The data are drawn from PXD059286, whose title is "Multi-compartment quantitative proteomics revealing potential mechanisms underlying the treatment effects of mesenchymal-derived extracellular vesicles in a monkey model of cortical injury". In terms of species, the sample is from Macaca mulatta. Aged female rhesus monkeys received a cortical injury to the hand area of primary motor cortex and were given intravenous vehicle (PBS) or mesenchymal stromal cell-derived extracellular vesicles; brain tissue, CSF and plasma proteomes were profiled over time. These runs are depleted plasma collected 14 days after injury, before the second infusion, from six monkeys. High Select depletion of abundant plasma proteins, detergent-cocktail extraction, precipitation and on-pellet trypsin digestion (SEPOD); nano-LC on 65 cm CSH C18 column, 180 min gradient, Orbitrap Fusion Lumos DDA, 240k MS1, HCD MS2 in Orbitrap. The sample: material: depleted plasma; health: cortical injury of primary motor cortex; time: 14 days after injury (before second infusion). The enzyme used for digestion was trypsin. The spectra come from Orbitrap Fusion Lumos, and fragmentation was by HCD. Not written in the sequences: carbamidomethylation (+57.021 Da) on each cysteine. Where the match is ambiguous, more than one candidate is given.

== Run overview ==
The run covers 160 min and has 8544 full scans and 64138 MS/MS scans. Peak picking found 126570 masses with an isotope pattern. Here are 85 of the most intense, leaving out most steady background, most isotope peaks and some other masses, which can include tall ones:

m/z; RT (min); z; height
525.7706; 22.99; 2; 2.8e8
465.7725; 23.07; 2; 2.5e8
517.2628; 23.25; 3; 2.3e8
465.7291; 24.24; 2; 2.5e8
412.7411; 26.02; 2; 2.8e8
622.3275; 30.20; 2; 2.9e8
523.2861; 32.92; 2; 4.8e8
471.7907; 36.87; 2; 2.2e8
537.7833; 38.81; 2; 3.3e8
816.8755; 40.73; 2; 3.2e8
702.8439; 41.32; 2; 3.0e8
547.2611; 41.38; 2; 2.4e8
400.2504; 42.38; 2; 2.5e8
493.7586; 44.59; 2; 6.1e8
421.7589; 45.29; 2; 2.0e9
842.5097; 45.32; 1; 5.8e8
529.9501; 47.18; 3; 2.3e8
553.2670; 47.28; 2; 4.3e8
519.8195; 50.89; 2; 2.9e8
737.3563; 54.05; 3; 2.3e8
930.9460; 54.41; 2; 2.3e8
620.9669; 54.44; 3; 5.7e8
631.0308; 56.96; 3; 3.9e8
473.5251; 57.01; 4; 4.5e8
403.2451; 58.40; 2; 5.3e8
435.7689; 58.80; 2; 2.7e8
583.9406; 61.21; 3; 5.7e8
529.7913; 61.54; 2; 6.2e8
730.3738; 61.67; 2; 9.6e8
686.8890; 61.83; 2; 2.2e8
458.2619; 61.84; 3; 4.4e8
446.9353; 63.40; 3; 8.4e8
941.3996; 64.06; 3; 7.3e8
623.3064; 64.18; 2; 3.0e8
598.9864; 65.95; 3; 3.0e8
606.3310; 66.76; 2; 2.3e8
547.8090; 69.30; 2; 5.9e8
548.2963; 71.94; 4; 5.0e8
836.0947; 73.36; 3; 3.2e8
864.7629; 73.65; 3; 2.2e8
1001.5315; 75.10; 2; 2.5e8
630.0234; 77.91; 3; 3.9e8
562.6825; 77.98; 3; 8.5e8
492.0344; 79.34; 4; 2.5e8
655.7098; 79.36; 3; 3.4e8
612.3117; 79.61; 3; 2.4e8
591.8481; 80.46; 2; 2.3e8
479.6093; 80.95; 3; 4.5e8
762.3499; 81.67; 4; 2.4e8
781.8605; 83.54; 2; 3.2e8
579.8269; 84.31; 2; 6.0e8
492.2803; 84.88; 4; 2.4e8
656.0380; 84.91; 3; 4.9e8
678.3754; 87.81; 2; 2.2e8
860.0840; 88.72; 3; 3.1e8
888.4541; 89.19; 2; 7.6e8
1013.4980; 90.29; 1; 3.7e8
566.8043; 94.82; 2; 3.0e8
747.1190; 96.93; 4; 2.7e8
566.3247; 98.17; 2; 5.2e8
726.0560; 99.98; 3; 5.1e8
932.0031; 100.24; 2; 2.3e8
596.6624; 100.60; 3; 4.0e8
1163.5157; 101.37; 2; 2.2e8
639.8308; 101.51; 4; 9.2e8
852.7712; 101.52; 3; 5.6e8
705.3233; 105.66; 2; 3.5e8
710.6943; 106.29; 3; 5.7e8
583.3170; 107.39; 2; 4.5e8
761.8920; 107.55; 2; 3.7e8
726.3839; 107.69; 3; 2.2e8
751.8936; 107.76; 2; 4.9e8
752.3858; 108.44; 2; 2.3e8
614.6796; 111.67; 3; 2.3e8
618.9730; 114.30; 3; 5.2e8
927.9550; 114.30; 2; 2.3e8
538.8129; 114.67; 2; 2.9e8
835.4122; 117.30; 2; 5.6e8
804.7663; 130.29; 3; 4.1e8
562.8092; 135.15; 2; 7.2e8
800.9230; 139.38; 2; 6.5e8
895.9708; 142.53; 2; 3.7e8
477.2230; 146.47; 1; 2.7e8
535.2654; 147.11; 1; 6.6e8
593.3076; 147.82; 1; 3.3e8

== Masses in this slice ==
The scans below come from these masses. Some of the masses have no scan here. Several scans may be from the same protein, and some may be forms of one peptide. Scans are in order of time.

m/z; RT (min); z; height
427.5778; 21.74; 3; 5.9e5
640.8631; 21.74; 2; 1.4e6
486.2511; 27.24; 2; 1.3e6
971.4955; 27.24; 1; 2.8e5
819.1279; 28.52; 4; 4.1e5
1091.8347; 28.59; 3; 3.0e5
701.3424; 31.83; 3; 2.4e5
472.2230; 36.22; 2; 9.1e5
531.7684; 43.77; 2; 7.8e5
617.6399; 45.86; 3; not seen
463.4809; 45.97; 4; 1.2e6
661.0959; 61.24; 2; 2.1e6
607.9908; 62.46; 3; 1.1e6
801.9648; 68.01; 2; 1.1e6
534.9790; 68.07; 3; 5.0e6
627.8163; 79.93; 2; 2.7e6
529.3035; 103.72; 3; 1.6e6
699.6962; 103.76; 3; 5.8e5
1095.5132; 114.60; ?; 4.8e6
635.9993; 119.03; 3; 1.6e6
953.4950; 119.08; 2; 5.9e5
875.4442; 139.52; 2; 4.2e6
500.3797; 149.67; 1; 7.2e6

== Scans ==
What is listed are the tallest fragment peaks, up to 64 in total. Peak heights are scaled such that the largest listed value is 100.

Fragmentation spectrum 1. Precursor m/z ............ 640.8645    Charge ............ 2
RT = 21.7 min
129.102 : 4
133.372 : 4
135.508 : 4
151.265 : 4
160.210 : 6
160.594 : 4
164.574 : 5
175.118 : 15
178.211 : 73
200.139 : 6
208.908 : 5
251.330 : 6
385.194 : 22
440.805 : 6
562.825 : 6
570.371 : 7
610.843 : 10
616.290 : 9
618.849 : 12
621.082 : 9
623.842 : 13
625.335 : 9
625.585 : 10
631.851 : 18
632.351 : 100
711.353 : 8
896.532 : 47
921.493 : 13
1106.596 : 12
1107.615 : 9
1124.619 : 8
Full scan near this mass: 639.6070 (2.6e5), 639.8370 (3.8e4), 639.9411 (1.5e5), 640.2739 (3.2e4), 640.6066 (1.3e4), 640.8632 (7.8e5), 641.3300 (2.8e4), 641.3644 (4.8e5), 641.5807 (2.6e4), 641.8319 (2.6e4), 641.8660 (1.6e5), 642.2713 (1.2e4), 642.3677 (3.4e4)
Sequences that fit:
#1 NNRPTQPLKGR (90%)
Protein: Carbonic anhydrase 1 (CA1, P00916)
Marked peaks:
632.351,precursor-NH3^2+
896.532,y8
385.194,b3
631.851,precursor-H2O^2+
175.118,y1
921.493,b8
1106.596,b10
711.353,b6
570.371,y5

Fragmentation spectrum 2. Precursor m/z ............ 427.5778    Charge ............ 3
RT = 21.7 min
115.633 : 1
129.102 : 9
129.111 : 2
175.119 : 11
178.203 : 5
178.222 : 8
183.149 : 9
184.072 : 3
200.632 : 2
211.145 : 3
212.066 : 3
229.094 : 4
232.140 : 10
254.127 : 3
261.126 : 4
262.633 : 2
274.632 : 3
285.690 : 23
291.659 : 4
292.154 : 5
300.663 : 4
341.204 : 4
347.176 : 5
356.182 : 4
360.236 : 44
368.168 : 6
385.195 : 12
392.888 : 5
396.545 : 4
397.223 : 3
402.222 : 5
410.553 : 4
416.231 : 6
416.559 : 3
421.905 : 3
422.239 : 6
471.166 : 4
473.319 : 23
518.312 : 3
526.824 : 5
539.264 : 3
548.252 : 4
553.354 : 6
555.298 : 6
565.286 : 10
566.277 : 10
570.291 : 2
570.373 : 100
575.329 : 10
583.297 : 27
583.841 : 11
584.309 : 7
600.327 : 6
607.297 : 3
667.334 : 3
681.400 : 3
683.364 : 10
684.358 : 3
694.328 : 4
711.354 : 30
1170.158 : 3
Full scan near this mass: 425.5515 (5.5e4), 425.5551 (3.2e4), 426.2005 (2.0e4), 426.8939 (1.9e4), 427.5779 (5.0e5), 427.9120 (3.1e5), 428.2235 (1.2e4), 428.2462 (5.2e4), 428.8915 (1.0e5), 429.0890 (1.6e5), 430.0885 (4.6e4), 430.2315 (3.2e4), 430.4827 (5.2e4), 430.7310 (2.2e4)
The same neutral mass as scan 1, in a different charge state and at about the same time. Recurring here: scan 1's b3, b6, y1 and y5.
Sequences that fit:
#1 NNRPTQPLKGR (99%)
Protein: Carbonic anhydrase 1 (CA1, P00916)
Marked peaks:
570.373,y5
360.236,y3
711.354,b6
583.297,b5
473.319,y4
285.690,y5^2+
385.195,b3
583.841,y10^2+
175.119,y1
565.286,b5-H2O
232.140,y2
575.329,y10-NH3^2+
683.364,a6
566.277,b5-NH3
183.149,int. PL-CO
555.298,a5
553.354,y5-NH3
368.168,b3-NH3
526.824,y9^2+
347.176,b6-H2O^2+
292.154,b5^2+
356.182,b6^2+
694.328,b6-NH3
341.204,y6-NH3^2+
229.094,b2
681.400,y6-NH3
518.312,y9-NH3^2+
211.145,int. PL
421.905,precursor-NH3^3+
212.066,b2-NH3

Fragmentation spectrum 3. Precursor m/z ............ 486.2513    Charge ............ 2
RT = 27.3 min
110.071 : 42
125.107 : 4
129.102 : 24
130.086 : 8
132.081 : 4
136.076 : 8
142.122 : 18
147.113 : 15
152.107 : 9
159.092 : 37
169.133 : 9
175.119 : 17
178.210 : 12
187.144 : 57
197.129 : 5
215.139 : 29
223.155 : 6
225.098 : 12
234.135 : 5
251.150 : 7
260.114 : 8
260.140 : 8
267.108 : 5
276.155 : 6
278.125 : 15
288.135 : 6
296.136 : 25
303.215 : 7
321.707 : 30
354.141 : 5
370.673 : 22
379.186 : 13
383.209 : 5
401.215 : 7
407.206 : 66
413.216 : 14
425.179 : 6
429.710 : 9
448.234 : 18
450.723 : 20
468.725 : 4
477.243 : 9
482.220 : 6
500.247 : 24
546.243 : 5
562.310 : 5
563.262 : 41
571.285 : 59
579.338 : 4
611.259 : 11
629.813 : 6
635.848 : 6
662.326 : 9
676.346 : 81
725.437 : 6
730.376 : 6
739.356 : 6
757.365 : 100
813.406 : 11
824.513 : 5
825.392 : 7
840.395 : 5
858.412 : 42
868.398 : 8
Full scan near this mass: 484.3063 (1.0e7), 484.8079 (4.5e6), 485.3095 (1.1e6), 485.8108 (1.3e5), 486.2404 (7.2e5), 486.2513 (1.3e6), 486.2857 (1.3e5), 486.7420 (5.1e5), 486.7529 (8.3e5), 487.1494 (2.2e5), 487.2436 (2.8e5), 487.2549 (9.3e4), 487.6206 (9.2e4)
Sequences that fit:
#1 LTWASHEK (99%)
Protein: Protein S100 (S100A9, F7F8G8)
Marked peaks:
757.365,y6
571.285,y5
187.144,a2
110.071,imm(H)
858.412,y7
159.092,imm(W)
215.139,b2
500.247,y4
129.102,y1-H2O
370.673,y6-NH3^2+
147.113,y1
413.216,y3
379.186,y6^2+
225.098,int. SH
477.243,precursor-H2O^2+
429.710,y7^2+
260.140,int. TW-CO
130.086,y1-NH3
825.392,b7
425.179,int. ASHE
276.155,y2
739.356,y6-H2O
288.135,int. TW
197.129,b2-H2O
267.108,int. HE
840.395,y7-H2O
383.209,b3-H2O
354.141,int. SHE
Apparently also in the isolation window: ASHLDCIR, 2+, precursor 486.24. Ions: y1 175.119, b3 296.136, y3 448.234, y4 563.262, y5 676.346, y6 813.406

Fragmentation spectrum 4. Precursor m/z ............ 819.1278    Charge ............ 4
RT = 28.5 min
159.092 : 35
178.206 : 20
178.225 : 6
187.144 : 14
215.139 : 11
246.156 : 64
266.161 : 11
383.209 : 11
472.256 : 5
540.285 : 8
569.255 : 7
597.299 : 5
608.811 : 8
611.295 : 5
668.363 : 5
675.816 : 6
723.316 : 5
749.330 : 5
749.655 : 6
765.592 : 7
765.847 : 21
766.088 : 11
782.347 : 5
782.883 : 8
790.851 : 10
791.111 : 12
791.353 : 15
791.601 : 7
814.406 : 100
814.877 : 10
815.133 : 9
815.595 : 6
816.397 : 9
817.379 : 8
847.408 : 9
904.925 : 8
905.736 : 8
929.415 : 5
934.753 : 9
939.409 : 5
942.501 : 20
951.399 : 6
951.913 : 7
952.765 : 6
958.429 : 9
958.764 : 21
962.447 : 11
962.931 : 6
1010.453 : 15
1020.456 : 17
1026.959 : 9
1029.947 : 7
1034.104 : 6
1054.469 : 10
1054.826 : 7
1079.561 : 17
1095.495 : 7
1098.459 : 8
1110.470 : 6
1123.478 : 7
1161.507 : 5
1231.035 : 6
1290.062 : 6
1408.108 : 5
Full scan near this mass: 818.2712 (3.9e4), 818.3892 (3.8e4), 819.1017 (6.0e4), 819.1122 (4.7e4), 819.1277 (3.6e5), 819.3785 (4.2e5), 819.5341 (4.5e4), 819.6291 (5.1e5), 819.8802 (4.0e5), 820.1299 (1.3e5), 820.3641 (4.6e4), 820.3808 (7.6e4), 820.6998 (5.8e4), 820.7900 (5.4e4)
Sequences that fit:
#1 LTWASHEKMHEDDEGPGHHHKPGLGEDAR (99%)
Protein: Protein S100 (S100A9, F7F8G8)
Marked peaks:
814.406,y8
246.156,y2
159.092,imm(W)
958.764,y26^3+ iso1
765.847,y27^4+ iso1
942.501,y9
1079.561,y10
1020.456,y27^3+
791.353,b13^2+ iso1
187.144,a2
215.139,b2
383.209,b3-H2O
266.161,int. HK
962.447,y18^2+
814.877,precursor-NH3^4+
790.851,b13^2+
958.429,y26^3+
815.133,precursor-NH3^4+ iso1
934.753,y25^3+
847.408,y16^2+
1026.959,y19^2+
904.925,y17^2+
540.285,y10^2+
608.811,y11^2+
905.736,y24^3+
782.883,y15^2+
1095.495,y20^2+
765.592,y27^4+
569.255,int. PGLGED
951.913,b17-H2O^2+
675.816,b11^2+
472.256,b4
611.295,b10^2+

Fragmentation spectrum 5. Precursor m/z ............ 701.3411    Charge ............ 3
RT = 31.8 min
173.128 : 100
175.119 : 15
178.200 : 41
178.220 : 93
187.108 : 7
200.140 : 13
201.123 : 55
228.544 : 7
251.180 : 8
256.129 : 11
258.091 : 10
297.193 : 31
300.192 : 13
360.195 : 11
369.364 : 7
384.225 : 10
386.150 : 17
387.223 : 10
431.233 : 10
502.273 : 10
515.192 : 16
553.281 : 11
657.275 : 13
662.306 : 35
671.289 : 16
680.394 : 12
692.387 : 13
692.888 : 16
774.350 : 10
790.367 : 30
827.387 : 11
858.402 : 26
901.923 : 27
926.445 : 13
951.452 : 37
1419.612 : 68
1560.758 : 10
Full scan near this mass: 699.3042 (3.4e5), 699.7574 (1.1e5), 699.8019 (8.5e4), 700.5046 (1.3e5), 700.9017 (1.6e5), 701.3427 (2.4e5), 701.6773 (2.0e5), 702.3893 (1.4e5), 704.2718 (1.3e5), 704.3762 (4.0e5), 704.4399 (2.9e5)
Sequences that fit:
#1 TVVSPAKPSCEGVQCAAGQR (99%)
Protein: VWFD domain-containing protein (EGK_10612, G7NNL6)
Marked peaks:
173.128,a2
1419.612,y13
201.123,b2
951.452,y18^2+
662.306,y6
297.193,int. PAK
790.367,y7
901.923,y17^2+
858.402,y16^2+
175.119,y1
200.140,int. AK
300.192,b3
256.129,int. SPA
827.387,b16-H2O^2+
360.195,y3
502.273,y5
387.223,b4
431.233,y4
774.350,y14^2+
384.225,int. SPAK
187.108,int. VS

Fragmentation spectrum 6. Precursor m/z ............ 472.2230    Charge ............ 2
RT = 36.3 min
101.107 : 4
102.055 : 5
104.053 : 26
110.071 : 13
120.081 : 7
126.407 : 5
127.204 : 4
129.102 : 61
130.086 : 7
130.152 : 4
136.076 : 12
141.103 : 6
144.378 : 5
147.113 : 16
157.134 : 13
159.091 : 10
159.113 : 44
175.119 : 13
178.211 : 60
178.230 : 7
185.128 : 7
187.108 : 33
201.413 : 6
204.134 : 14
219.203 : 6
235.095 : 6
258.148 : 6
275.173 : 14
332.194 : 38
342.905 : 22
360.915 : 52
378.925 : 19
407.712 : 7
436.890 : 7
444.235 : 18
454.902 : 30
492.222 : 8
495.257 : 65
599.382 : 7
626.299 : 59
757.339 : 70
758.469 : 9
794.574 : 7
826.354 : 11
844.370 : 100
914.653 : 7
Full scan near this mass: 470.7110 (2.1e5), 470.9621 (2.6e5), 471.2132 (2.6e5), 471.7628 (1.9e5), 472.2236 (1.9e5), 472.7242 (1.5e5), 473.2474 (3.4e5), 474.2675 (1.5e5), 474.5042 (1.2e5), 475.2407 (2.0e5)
Sequences that fit:
#1 VSMMYGAGK (99%)
Protein: Serpin family A member 10 (SERPINA10, F7F6Y0)
Marked peaks:
844.370,y8
757.339,y7
495.257,y5
129.102,y1-H2O
626.299,y6
159.113,a2
332.194,y4
187.108,b2
104.053,imm(M)
147.113,y1
204.134,y2
275.173,y3
136.076,imm(Y)
826.354,y8-H2O
130.086,y1-NH3
258.148,y3-NH3
101.107,imm(K)

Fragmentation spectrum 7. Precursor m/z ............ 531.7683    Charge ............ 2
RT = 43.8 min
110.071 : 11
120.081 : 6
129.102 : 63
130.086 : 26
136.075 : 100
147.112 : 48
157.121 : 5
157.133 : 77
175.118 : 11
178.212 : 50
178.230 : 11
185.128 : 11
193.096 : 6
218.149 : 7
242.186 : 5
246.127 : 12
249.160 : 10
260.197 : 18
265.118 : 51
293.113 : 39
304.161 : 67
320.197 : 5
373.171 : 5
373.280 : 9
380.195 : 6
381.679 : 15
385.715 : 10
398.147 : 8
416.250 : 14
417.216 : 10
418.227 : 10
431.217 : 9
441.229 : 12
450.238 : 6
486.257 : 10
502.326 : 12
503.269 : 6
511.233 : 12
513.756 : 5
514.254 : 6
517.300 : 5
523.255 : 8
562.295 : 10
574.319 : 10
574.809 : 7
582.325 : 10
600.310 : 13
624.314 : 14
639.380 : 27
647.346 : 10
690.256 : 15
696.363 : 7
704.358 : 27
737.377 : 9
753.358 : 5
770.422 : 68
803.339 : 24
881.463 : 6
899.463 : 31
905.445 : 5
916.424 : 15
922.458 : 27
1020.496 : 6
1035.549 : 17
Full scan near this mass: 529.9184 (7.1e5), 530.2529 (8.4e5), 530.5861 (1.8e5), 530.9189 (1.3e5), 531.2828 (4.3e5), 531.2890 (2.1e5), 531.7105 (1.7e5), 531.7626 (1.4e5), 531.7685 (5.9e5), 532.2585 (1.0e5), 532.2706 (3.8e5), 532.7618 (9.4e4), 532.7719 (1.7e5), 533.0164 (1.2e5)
Sequences that fit:
#1 YEMHELLK (99%)
Protein: Serpin family A member 10 (SERPINA10, F7F6Y0)
Marked peaks:
136.075,imm(Y)
770.422,y6
129.102,y1-H2O
265.118,a2
147.112,y1
293.113,b2
899.463,y7
639.380,y5
130.086,y1-NH3
803.339,b6
260.197,y2
916.424,b7
690.256,b5
502.326,y4
511.233,int. MHEL
441.229,y7-H2O^2+
110.071,imm(H)
385.715,y6^2+
373.280,y3
398.147,int. EMH
523.255,precursor-NH3^2+
450.238,y7^2+
881.463,y7-H2O
380.195,int. HEL
242.186,y2-H2O
320.197,y5^2+

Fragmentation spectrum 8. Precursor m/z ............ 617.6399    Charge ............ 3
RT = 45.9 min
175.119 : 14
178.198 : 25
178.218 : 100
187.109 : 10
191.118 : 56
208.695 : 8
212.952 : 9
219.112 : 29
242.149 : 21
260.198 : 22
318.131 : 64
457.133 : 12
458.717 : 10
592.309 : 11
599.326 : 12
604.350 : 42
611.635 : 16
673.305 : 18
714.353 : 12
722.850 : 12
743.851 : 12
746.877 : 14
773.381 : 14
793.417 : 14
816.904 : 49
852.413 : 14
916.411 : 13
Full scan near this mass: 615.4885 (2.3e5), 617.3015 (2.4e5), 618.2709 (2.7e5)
Sequences that fit:
#1 FASTFDKNFHCHVLK (90%)
Protein: Serpin family A member 10 (SERPINA10, F7F6Y0)
Marked peaks:
191.118,a2
816.904,y13^2+
219.112,b2
260.198,y2
611.635,precursor-H2O^3+
852.413,y14^2+
773.381,y12^2+
793.417,y6
722.850,y11^2+
714.353,y11-NH3^2+

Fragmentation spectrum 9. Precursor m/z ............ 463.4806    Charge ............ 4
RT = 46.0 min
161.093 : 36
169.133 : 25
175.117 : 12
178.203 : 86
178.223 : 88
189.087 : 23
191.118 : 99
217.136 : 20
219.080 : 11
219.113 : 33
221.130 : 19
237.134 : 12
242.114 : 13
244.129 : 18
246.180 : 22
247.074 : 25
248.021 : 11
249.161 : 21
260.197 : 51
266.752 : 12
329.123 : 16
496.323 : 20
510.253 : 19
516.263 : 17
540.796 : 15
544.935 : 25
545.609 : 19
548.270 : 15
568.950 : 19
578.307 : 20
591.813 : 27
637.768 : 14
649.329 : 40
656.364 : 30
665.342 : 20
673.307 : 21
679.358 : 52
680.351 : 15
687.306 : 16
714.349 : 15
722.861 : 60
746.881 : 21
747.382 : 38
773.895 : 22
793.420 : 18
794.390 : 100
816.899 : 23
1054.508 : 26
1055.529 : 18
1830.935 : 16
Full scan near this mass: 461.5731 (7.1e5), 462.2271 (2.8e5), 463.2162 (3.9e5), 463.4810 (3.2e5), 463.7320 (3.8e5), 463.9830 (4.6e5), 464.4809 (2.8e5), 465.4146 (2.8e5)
The same neutral mass as scan 8, at another charge and at about the same time. Shared peaks include scan 8's b2, y2, y6, y11^2+ and y13^2+.
Sequences that fit:
#1 FASTFDKNFHCHVLK (99%)
Protein: Serpin family A member 10 (SERPINA10, F7F6Y0)
Marked peaks:
191.118,a2
722.861,y11^2+
260.197,y2
649.329,y10^2+
219.113,b2
656.364,y5
591.813,y9^2+
544.935,y13^3+
816.899,y13^2+
496.323,y4
510.253,int. CHVL
793.420,y6
714.349,y11-NH3^2+

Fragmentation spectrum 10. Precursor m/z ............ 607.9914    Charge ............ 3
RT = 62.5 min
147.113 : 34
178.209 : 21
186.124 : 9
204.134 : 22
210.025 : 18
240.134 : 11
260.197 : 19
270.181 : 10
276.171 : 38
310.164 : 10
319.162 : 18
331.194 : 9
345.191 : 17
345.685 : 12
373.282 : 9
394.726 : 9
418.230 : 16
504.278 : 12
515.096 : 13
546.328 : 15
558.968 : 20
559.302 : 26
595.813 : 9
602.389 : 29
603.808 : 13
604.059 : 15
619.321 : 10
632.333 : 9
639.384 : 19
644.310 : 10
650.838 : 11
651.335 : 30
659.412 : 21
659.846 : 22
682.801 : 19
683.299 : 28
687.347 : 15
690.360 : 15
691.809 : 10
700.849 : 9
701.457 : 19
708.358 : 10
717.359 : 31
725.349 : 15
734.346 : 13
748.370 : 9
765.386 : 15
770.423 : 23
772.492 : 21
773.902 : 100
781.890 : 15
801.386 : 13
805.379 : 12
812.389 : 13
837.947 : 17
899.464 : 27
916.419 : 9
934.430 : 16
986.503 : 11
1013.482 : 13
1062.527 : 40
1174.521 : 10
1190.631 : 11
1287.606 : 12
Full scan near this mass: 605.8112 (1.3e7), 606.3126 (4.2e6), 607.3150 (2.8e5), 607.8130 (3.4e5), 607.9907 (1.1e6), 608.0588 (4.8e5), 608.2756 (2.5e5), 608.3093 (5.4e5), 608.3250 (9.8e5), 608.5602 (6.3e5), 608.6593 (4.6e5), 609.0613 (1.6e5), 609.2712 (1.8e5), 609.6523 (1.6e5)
Compared with scan 7, the neutral mass is about 759.43 Da heavier. The peaks in common include that scan's y1, y2, y3, y5, y6 and y7.
Sequences that fit:
#1 FKLDQKYEMHELLK (99%)
Protein: Serpin family A member 10 (SERPINA10, F7F6Y0)
Marked peaks:
773.902,y12^2+
1062.527,y8
276.171,b2
147.113,y1
717.359,y11^2+
651.335,y10-NH3^2+
899.464,y7
559.302,y13^3+ iso1
770.423,y6
659.846,y10^2+
558.968,y13^3+
639.384,y5
260.197,y2
837.947,y13^2+
725.349,b11^2+
781.890,b12^2+
765.386,y12-NH3^2+
504.278,b4
650.838,y10-H2O^2+
1190.631,y9
708.358,y11-H2O^2+
186.124,b3-H2O^2+
595.813,y9^2+
632.333,b5
373.282,y3

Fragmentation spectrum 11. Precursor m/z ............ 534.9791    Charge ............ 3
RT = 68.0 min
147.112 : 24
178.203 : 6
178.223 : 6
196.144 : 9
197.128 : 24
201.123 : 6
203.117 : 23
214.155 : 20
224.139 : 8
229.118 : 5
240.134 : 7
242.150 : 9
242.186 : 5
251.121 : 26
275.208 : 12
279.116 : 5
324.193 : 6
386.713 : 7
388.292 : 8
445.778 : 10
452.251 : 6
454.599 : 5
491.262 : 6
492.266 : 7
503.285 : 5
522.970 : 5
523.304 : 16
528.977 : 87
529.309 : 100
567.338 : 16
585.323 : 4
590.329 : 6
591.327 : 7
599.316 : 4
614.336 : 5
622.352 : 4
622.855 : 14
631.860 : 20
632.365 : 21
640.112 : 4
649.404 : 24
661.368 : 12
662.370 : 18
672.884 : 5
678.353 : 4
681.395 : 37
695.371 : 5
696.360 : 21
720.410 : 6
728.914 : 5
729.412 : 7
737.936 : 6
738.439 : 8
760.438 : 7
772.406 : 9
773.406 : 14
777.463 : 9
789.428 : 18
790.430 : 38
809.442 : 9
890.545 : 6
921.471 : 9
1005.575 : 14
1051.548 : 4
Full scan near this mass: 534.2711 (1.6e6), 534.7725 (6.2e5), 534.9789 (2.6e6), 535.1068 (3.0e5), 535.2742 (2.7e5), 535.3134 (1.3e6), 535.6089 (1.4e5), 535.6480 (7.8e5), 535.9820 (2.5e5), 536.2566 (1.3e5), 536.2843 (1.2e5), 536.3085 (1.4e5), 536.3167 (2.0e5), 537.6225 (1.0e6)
Sequences that fit:
#1 QLVEKDLQNFLKK (99%)
Protein: Protein S100 (S100A9, F7F8G8)
Marked peaks:
529.309,precursor-NH3^3+
528.977,precursor-H2O^3+
681.395,y11^2+
147.112,y1
649.404,y5
696.360,b6-NH3
632.365,y10^2+ iso1
631.860,y10^2+
214.155,a2
567.338,y9^2+
622.855,y10-H2O^2+
1005.575,y8
275.208,y2
445.778,y7^2+
777.463,y6
809.442,b7-NH3
242.150,b2
224.139,b2-H2O
388.292,y3
738.439,y12^2+ iso1
729.412,b12^2+ iso1
760.438,y6-NH3
737.936,y12^2+
890.545,y7
324.193,b3-NH3
452.251,b4-H2O
201.123,int. VE-CO
229.118,int. VE
672.884,y11-NH3^2+
242.186,int. LK
454.599,y11^3+
728.914,b12^2+
695.371,b6-H2O
599.316,b10-H2O^2+
1051.548,b9-NH3
Apparently also in the isolation window: FMQAVTGWK, 2+, precursor 534.27. Ions: b2 279.116, y4 491.262, y5 590.329, y6 661.368, y7 789.428

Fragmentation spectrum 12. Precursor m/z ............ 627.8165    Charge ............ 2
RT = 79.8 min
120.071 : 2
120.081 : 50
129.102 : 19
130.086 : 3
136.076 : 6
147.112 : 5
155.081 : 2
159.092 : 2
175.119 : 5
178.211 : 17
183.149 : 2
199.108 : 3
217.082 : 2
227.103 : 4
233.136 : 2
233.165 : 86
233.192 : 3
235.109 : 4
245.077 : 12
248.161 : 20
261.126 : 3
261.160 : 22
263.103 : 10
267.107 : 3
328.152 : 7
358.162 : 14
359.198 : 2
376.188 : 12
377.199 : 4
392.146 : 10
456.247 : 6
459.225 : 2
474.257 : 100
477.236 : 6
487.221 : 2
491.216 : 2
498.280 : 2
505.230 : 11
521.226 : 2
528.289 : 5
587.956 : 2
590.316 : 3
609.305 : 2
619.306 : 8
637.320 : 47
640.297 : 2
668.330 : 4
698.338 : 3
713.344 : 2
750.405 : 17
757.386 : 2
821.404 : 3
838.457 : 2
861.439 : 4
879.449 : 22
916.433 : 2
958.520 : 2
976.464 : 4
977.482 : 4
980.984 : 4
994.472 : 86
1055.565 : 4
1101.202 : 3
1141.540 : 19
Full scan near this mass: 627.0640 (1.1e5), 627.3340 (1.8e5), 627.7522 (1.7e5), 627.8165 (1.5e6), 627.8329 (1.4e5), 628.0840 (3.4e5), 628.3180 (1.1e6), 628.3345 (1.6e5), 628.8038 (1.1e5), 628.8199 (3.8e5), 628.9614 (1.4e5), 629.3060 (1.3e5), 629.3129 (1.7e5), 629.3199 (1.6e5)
Sequences that fit:
#1 LFDEIYPETK (99%)
Protein: Serpin family A member 10 (SERPINA10, F7F6Y0)
Marked peaks:
474.257,y4
233.165,a2
994.472,y8
120.081,imm(F)
637.320,y5
261.160,b2
879.449,y7
248.161,y2
129.102,y1-H2O
1141.540,y9
750.405,y6
358.162,int. DEI
376.188,b3
245.077,int. DE
505.230,b4
392.146,int. FDE
263.103,int. FD
619.306,precursor-NH3^2+
328.152,int. PET
136.076,imm(Y)
456.247,y4-H2O
477.236,a4
147.112,y1
227.103,int. PE
976.464,y8-H2O
861.439,y7-H2O
235.109,int. FD-CO
130.086,y1-NH3
199.108,int. PE-CO
261.126,int. YP
487.221,b4-H2O
521.226,int. DEIY
491.216,int. YPET
217.082,int. DE-CO

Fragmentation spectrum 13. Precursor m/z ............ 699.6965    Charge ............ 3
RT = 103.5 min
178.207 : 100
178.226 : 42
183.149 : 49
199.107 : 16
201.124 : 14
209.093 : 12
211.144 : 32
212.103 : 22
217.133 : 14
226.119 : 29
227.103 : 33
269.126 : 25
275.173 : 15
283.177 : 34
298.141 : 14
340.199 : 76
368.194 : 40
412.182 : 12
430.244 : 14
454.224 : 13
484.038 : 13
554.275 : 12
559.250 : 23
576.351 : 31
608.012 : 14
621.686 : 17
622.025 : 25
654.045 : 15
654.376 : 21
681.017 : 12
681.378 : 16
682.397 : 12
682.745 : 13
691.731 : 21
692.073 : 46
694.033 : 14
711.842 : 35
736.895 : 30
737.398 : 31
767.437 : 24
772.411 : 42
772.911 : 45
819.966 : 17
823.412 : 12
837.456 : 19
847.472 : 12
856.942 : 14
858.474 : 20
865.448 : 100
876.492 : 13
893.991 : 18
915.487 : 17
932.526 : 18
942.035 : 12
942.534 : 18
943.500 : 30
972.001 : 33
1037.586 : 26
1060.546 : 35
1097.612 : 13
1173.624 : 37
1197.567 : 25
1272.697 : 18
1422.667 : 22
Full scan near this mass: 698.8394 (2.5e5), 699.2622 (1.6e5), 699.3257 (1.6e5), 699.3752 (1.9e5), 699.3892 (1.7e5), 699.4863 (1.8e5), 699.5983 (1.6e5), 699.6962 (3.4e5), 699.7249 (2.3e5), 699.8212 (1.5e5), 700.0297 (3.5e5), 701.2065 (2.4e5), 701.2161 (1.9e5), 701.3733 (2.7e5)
Sequences that fit:
#1 GPGGVWAAEVISDARENIQK (99%)
Protein: Serum amyloid A protein (SAA2, F6V9P6)
Marked peaks:
865.448,y15^2+
340.199,a5
772.911,y14^2+ iso1
772.411,y14^2+
368.194,b5
1173.624,y10
1060.546,y9
972.001,y18^2+
737.398,y13^2+ iso1
736.895,y13^2+
943.500,y17^2+
269.126,b4
212.103,b3
858.474,y7
1272.697,y11
275.173,y2
856.942,y15-NH3^2+
694.033,precursor-NH3^3+
554.275,b6

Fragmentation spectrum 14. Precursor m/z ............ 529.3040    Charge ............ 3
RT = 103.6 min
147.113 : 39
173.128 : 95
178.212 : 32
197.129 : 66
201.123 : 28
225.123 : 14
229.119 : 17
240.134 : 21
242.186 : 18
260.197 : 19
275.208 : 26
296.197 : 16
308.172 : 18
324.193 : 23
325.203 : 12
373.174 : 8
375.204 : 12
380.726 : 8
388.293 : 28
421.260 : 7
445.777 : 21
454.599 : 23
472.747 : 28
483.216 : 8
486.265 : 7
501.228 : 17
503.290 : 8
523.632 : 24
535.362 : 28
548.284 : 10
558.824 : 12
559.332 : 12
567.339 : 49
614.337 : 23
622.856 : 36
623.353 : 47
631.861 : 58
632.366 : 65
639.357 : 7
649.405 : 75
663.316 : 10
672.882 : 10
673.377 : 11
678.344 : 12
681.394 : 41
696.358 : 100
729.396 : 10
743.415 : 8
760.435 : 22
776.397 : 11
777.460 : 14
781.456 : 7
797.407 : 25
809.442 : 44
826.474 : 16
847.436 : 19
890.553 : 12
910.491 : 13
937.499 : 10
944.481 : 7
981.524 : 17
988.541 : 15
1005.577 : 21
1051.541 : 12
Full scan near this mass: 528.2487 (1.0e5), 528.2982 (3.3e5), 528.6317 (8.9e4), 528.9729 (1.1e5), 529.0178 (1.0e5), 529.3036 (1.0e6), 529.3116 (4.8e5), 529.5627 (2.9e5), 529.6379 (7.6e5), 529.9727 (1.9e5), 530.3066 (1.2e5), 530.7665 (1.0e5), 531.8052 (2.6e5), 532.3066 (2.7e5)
Relative to scan 11, this peptide measures about 17.03 Da lighter. The peaks in common include that scan's y6, y7, y7^2+, y8, y9^2+, y10^2+, y11^2+ and y11^3+. Moved by the same mass: scan 11's b2 to 225.123.
Sequences that fit:
#1 (pyro)-QLVEKDLQNFLKK (99%)
Protein: Protein S100 (S100A9, F7F8G8)
Marked peaks:
696.358,b6
649.405,y5
197.129,a2
632.366,y10^2+ iso1
631.861,y10^2+
567.339,y9^2+
623.353,y10-NH3^2+
809.442,b7
681.394,y11^2+
147.113,y1
622.856,y10-H2O^2+
201.123,int. VE-CO
388.293,y3
535.362,y4
275.208,y2
523.632,precursor-NH3^3+
324.193,b3
454.599,y11^3+
760.435,y6-NH3
445.777,y7^2+
1005.577,y8
242.186,int. LK
229.119,int. VE
296.197,a3
988.541,y8-NH3
777.460,y6
225.123,b2
678.344,b6-H2O
375.204,int. NFL
558.824,y9-NH3^2+
890.553,y7
1051.541,b9
325.203,y5^2+
673.377,y11-NH3^2+ iso1
937.499,b8
672.882,y11-NH3^2+
380.726,y6-NH3^2+
503.290,y8^2+
373.174,int. EKD

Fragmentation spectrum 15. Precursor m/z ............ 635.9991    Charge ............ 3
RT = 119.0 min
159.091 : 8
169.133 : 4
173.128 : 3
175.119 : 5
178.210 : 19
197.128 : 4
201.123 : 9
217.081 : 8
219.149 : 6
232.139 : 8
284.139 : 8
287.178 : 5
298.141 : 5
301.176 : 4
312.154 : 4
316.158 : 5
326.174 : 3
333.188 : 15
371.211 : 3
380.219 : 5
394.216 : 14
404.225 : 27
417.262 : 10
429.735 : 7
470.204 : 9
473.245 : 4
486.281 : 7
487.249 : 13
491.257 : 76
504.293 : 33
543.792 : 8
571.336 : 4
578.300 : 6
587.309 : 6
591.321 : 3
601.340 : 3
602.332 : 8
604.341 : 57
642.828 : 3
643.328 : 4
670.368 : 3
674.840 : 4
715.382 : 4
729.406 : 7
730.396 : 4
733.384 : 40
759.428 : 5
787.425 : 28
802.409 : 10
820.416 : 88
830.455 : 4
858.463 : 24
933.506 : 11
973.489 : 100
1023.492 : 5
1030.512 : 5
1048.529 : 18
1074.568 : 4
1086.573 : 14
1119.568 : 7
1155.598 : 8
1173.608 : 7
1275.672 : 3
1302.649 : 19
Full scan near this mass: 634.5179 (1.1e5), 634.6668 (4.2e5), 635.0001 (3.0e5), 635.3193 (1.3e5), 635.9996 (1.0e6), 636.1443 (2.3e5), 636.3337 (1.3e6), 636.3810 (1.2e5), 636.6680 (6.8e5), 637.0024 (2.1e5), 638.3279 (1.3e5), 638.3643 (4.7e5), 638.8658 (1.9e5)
Sequences that fit:
#1 RIFSPWADLSELSATGR (99%)
Protein: Serpin family A member 10 (SERPINA10, F7F6Y0)
Marked peaks:
973.489,b8
820.416,y8
491.257,y5
604.341,y6
733.384,y7
504.293,b4
787.425,b6
404.225,y4
858.463,b7
1302.649,b11
1048.529,y10
333.188,y3
1086.573,b9
394.216,b6^2+
487.249,b8^2+
933.506,y9
802.409,y8-H2O
417.262,b3
201.123,int. LS
470.204,int. PWAD
1155.598,b10-H2O
159.091,imm(W)
232.139,y2
543.792,b9^2+
217.081,int. SE
284.139,int. PW
1119.568,y11
1173.608,b10
486.281,b4-H2O
429.735,b7^2+
587.309,b10^2+
578.300,b10-H2O^2+
1030.512,y10-H2O
759.428,a6
175.119,y1
316.158,y3-NH3
643.328,b11-H2O^2+ iso1
301.176,b5^2+
473.245,y5-H2O
642.828,b11-H2O^2+
601.340,b5
173.128,int. LS-CO

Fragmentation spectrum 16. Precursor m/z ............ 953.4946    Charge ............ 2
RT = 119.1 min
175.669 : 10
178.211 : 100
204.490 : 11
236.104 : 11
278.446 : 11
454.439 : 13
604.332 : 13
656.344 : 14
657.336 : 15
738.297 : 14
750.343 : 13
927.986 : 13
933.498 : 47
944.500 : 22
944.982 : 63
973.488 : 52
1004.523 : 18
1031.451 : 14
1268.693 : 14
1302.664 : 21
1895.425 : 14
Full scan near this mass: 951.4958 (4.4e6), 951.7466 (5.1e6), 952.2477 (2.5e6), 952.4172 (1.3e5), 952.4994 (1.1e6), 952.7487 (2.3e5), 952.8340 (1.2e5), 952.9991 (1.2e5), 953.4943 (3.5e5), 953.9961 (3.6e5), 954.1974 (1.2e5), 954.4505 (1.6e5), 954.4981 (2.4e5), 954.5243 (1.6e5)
The same neutral mass as scan 15, at another charge and at about the same time. Shared peaks include scan 15's b8, b11, y6 and y9.
Sequences that fit:
#1 RIFSPWADLSELSATGR (60%)
#2 something unlisted (40%)
Protein: Serpin family A member 10 (SERPINA10, F7F6Y0), if the peptide is right
Marked peaks:
944.982,precursor-NH3^2+
973.488,b8
933.498,y9
944.500,precursor-H2O^2+
1302.664,b11
604.332,y6

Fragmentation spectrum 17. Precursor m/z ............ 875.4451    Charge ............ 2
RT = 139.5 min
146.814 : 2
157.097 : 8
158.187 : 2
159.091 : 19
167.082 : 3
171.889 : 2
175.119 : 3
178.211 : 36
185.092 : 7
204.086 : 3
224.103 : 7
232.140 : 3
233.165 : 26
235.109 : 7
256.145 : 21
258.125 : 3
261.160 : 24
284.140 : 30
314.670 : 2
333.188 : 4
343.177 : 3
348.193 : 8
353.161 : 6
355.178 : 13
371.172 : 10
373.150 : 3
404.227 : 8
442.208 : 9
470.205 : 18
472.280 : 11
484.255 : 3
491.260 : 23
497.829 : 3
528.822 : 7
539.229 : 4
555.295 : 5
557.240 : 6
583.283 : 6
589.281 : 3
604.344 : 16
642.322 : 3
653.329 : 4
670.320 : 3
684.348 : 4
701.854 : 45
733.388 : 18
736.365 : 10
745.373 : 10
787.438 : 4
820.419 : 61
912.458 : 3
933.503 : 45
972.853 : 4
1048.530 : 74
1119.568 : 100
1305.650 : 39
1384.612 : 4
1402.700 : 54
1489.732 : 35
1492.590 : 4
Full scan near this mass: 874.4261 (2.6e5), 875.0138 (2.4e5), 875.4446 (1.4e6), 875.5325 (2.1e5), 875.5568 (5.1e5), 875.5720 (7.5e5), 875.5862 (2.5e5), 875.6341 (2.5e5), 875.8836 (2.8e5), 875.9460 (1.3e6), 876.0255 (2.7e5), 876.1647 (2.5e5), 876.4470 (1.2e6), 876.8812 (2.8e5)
Against scan 15, the neutral mass is about 156.10 Da lighter. Recurring here: that scan's y4, y5, y6, y7, y8, y9, y10 and y11. Shifted by that mass: scan 15's b3 to 261.160 (b2 here), b4 to 348.193 (b3 here).
Sequences that fit:
#1 IFSPWADLSELSATGR (99%)
Protein: Serpin family A member 10 (SERPINA10, F7F6Y0)
Marked peaks:
1119.568,y11
1048.530,y10
820.419,y8
1402.700,y13
701.854,y13^2+
933.503,y9
1305.650,y12
1489.732,y14
284.140,int. PW
233.165,a2
261.160,b2
491.260,y5
256.145,int. PW-CO
159.091,imm(W)
470.205,int. PWAD
733.388,y7
604.344,y6
355.178,int. PWA
745.373,y14^2+
736.365,y14-H2O^2+
371.172,int. SPW
442.208,int. SPWA
157.097,int. SP-CO
404.227,y4
348.193,b3
185.092,int. SP
235.109,int. FS
353.161,int. SPW-H2O
653.329,y12^2+
333.188,y3
684.348,b6-H2O
912.458,b8-H2O
670.320,int. PWADLS
175.119,y1
232.140,y2
258.125,int. WA
373.150,int. WAD
167.082,int. SP-H2O

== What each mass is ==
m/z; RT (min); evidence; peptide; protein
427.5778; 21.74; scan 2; NNRPTQPLKGR; CA1
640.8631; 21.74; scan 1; NNRPTQPLKGR; CA1
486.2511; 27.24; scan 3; LTWASHEK; S100A9
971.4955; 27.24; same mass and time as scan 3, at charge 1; LTWASHEK; S100A9
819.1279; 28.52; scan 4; LTWASHEKMHEDDEGPGHHHKPGLGEDAR; S100A9
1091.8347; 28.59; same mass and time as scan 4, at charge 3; LTWASHEKMHEDDEGPGHHHKPGLGEDAR; S100A9
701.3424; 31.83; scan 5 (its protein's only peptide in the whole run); TVVSPAKPSCEGVQCAAGQR; VWFD domain-containing protein (G7NNL6) (rests on one peptide)
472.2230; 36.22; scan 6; VSMMYGAGK; SERPINA10
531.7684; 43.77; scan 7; YEMHELLK; SERPINA10
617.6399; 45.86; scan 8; FASTFDKNFHCHVLK; SERPINA10
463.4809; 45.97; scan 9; FASTFDKNFHCHVLK; SERPINA10
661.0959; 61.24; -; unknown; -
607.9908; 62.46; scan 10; FKLDQKYEMHELLK; SERPINA10
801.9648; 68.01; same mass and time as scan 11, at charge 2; QLVEKDLQNFLKK; S100A9
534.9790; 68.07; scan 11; QLVEKDLQNFLKK; S100A9
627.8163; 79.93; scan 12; LFDEIYPETK; SERPINA10
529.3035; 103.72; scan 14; (pyro)-QLVEKDLQNFLKK; S100A9
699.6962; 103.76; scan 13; GPGGVWAAEVISDARENIQK; SAA2
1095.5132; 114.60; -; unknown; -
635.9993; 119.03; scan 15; RIFSPWADLSELSATGR; SERPINA10
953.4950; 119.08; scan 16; RIFSPWADLSELSATGR (uncertain); SERPINA10, if the peptide is right
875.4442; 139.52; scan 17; IFSPWADLSELSATGR; SERPINA10
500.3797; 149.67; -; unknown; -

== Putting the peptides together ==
- Scans 3, 4, 11 and 14: 3 peptides of Protein S100 (S100A9, F7F8G8). These scans cover residues 39-51 and 86-114 of its 114 residues.
- Scans 6, 7, 8, 9, 10, 12, 15 and 17: 7 peptides of Serpin family A member 10 (SERPINA10, F7F6Y0). These scans cover residues 219-228, 265-288, 339-352 and 358-374 of its 443 residues. Scan 16 may belong here too.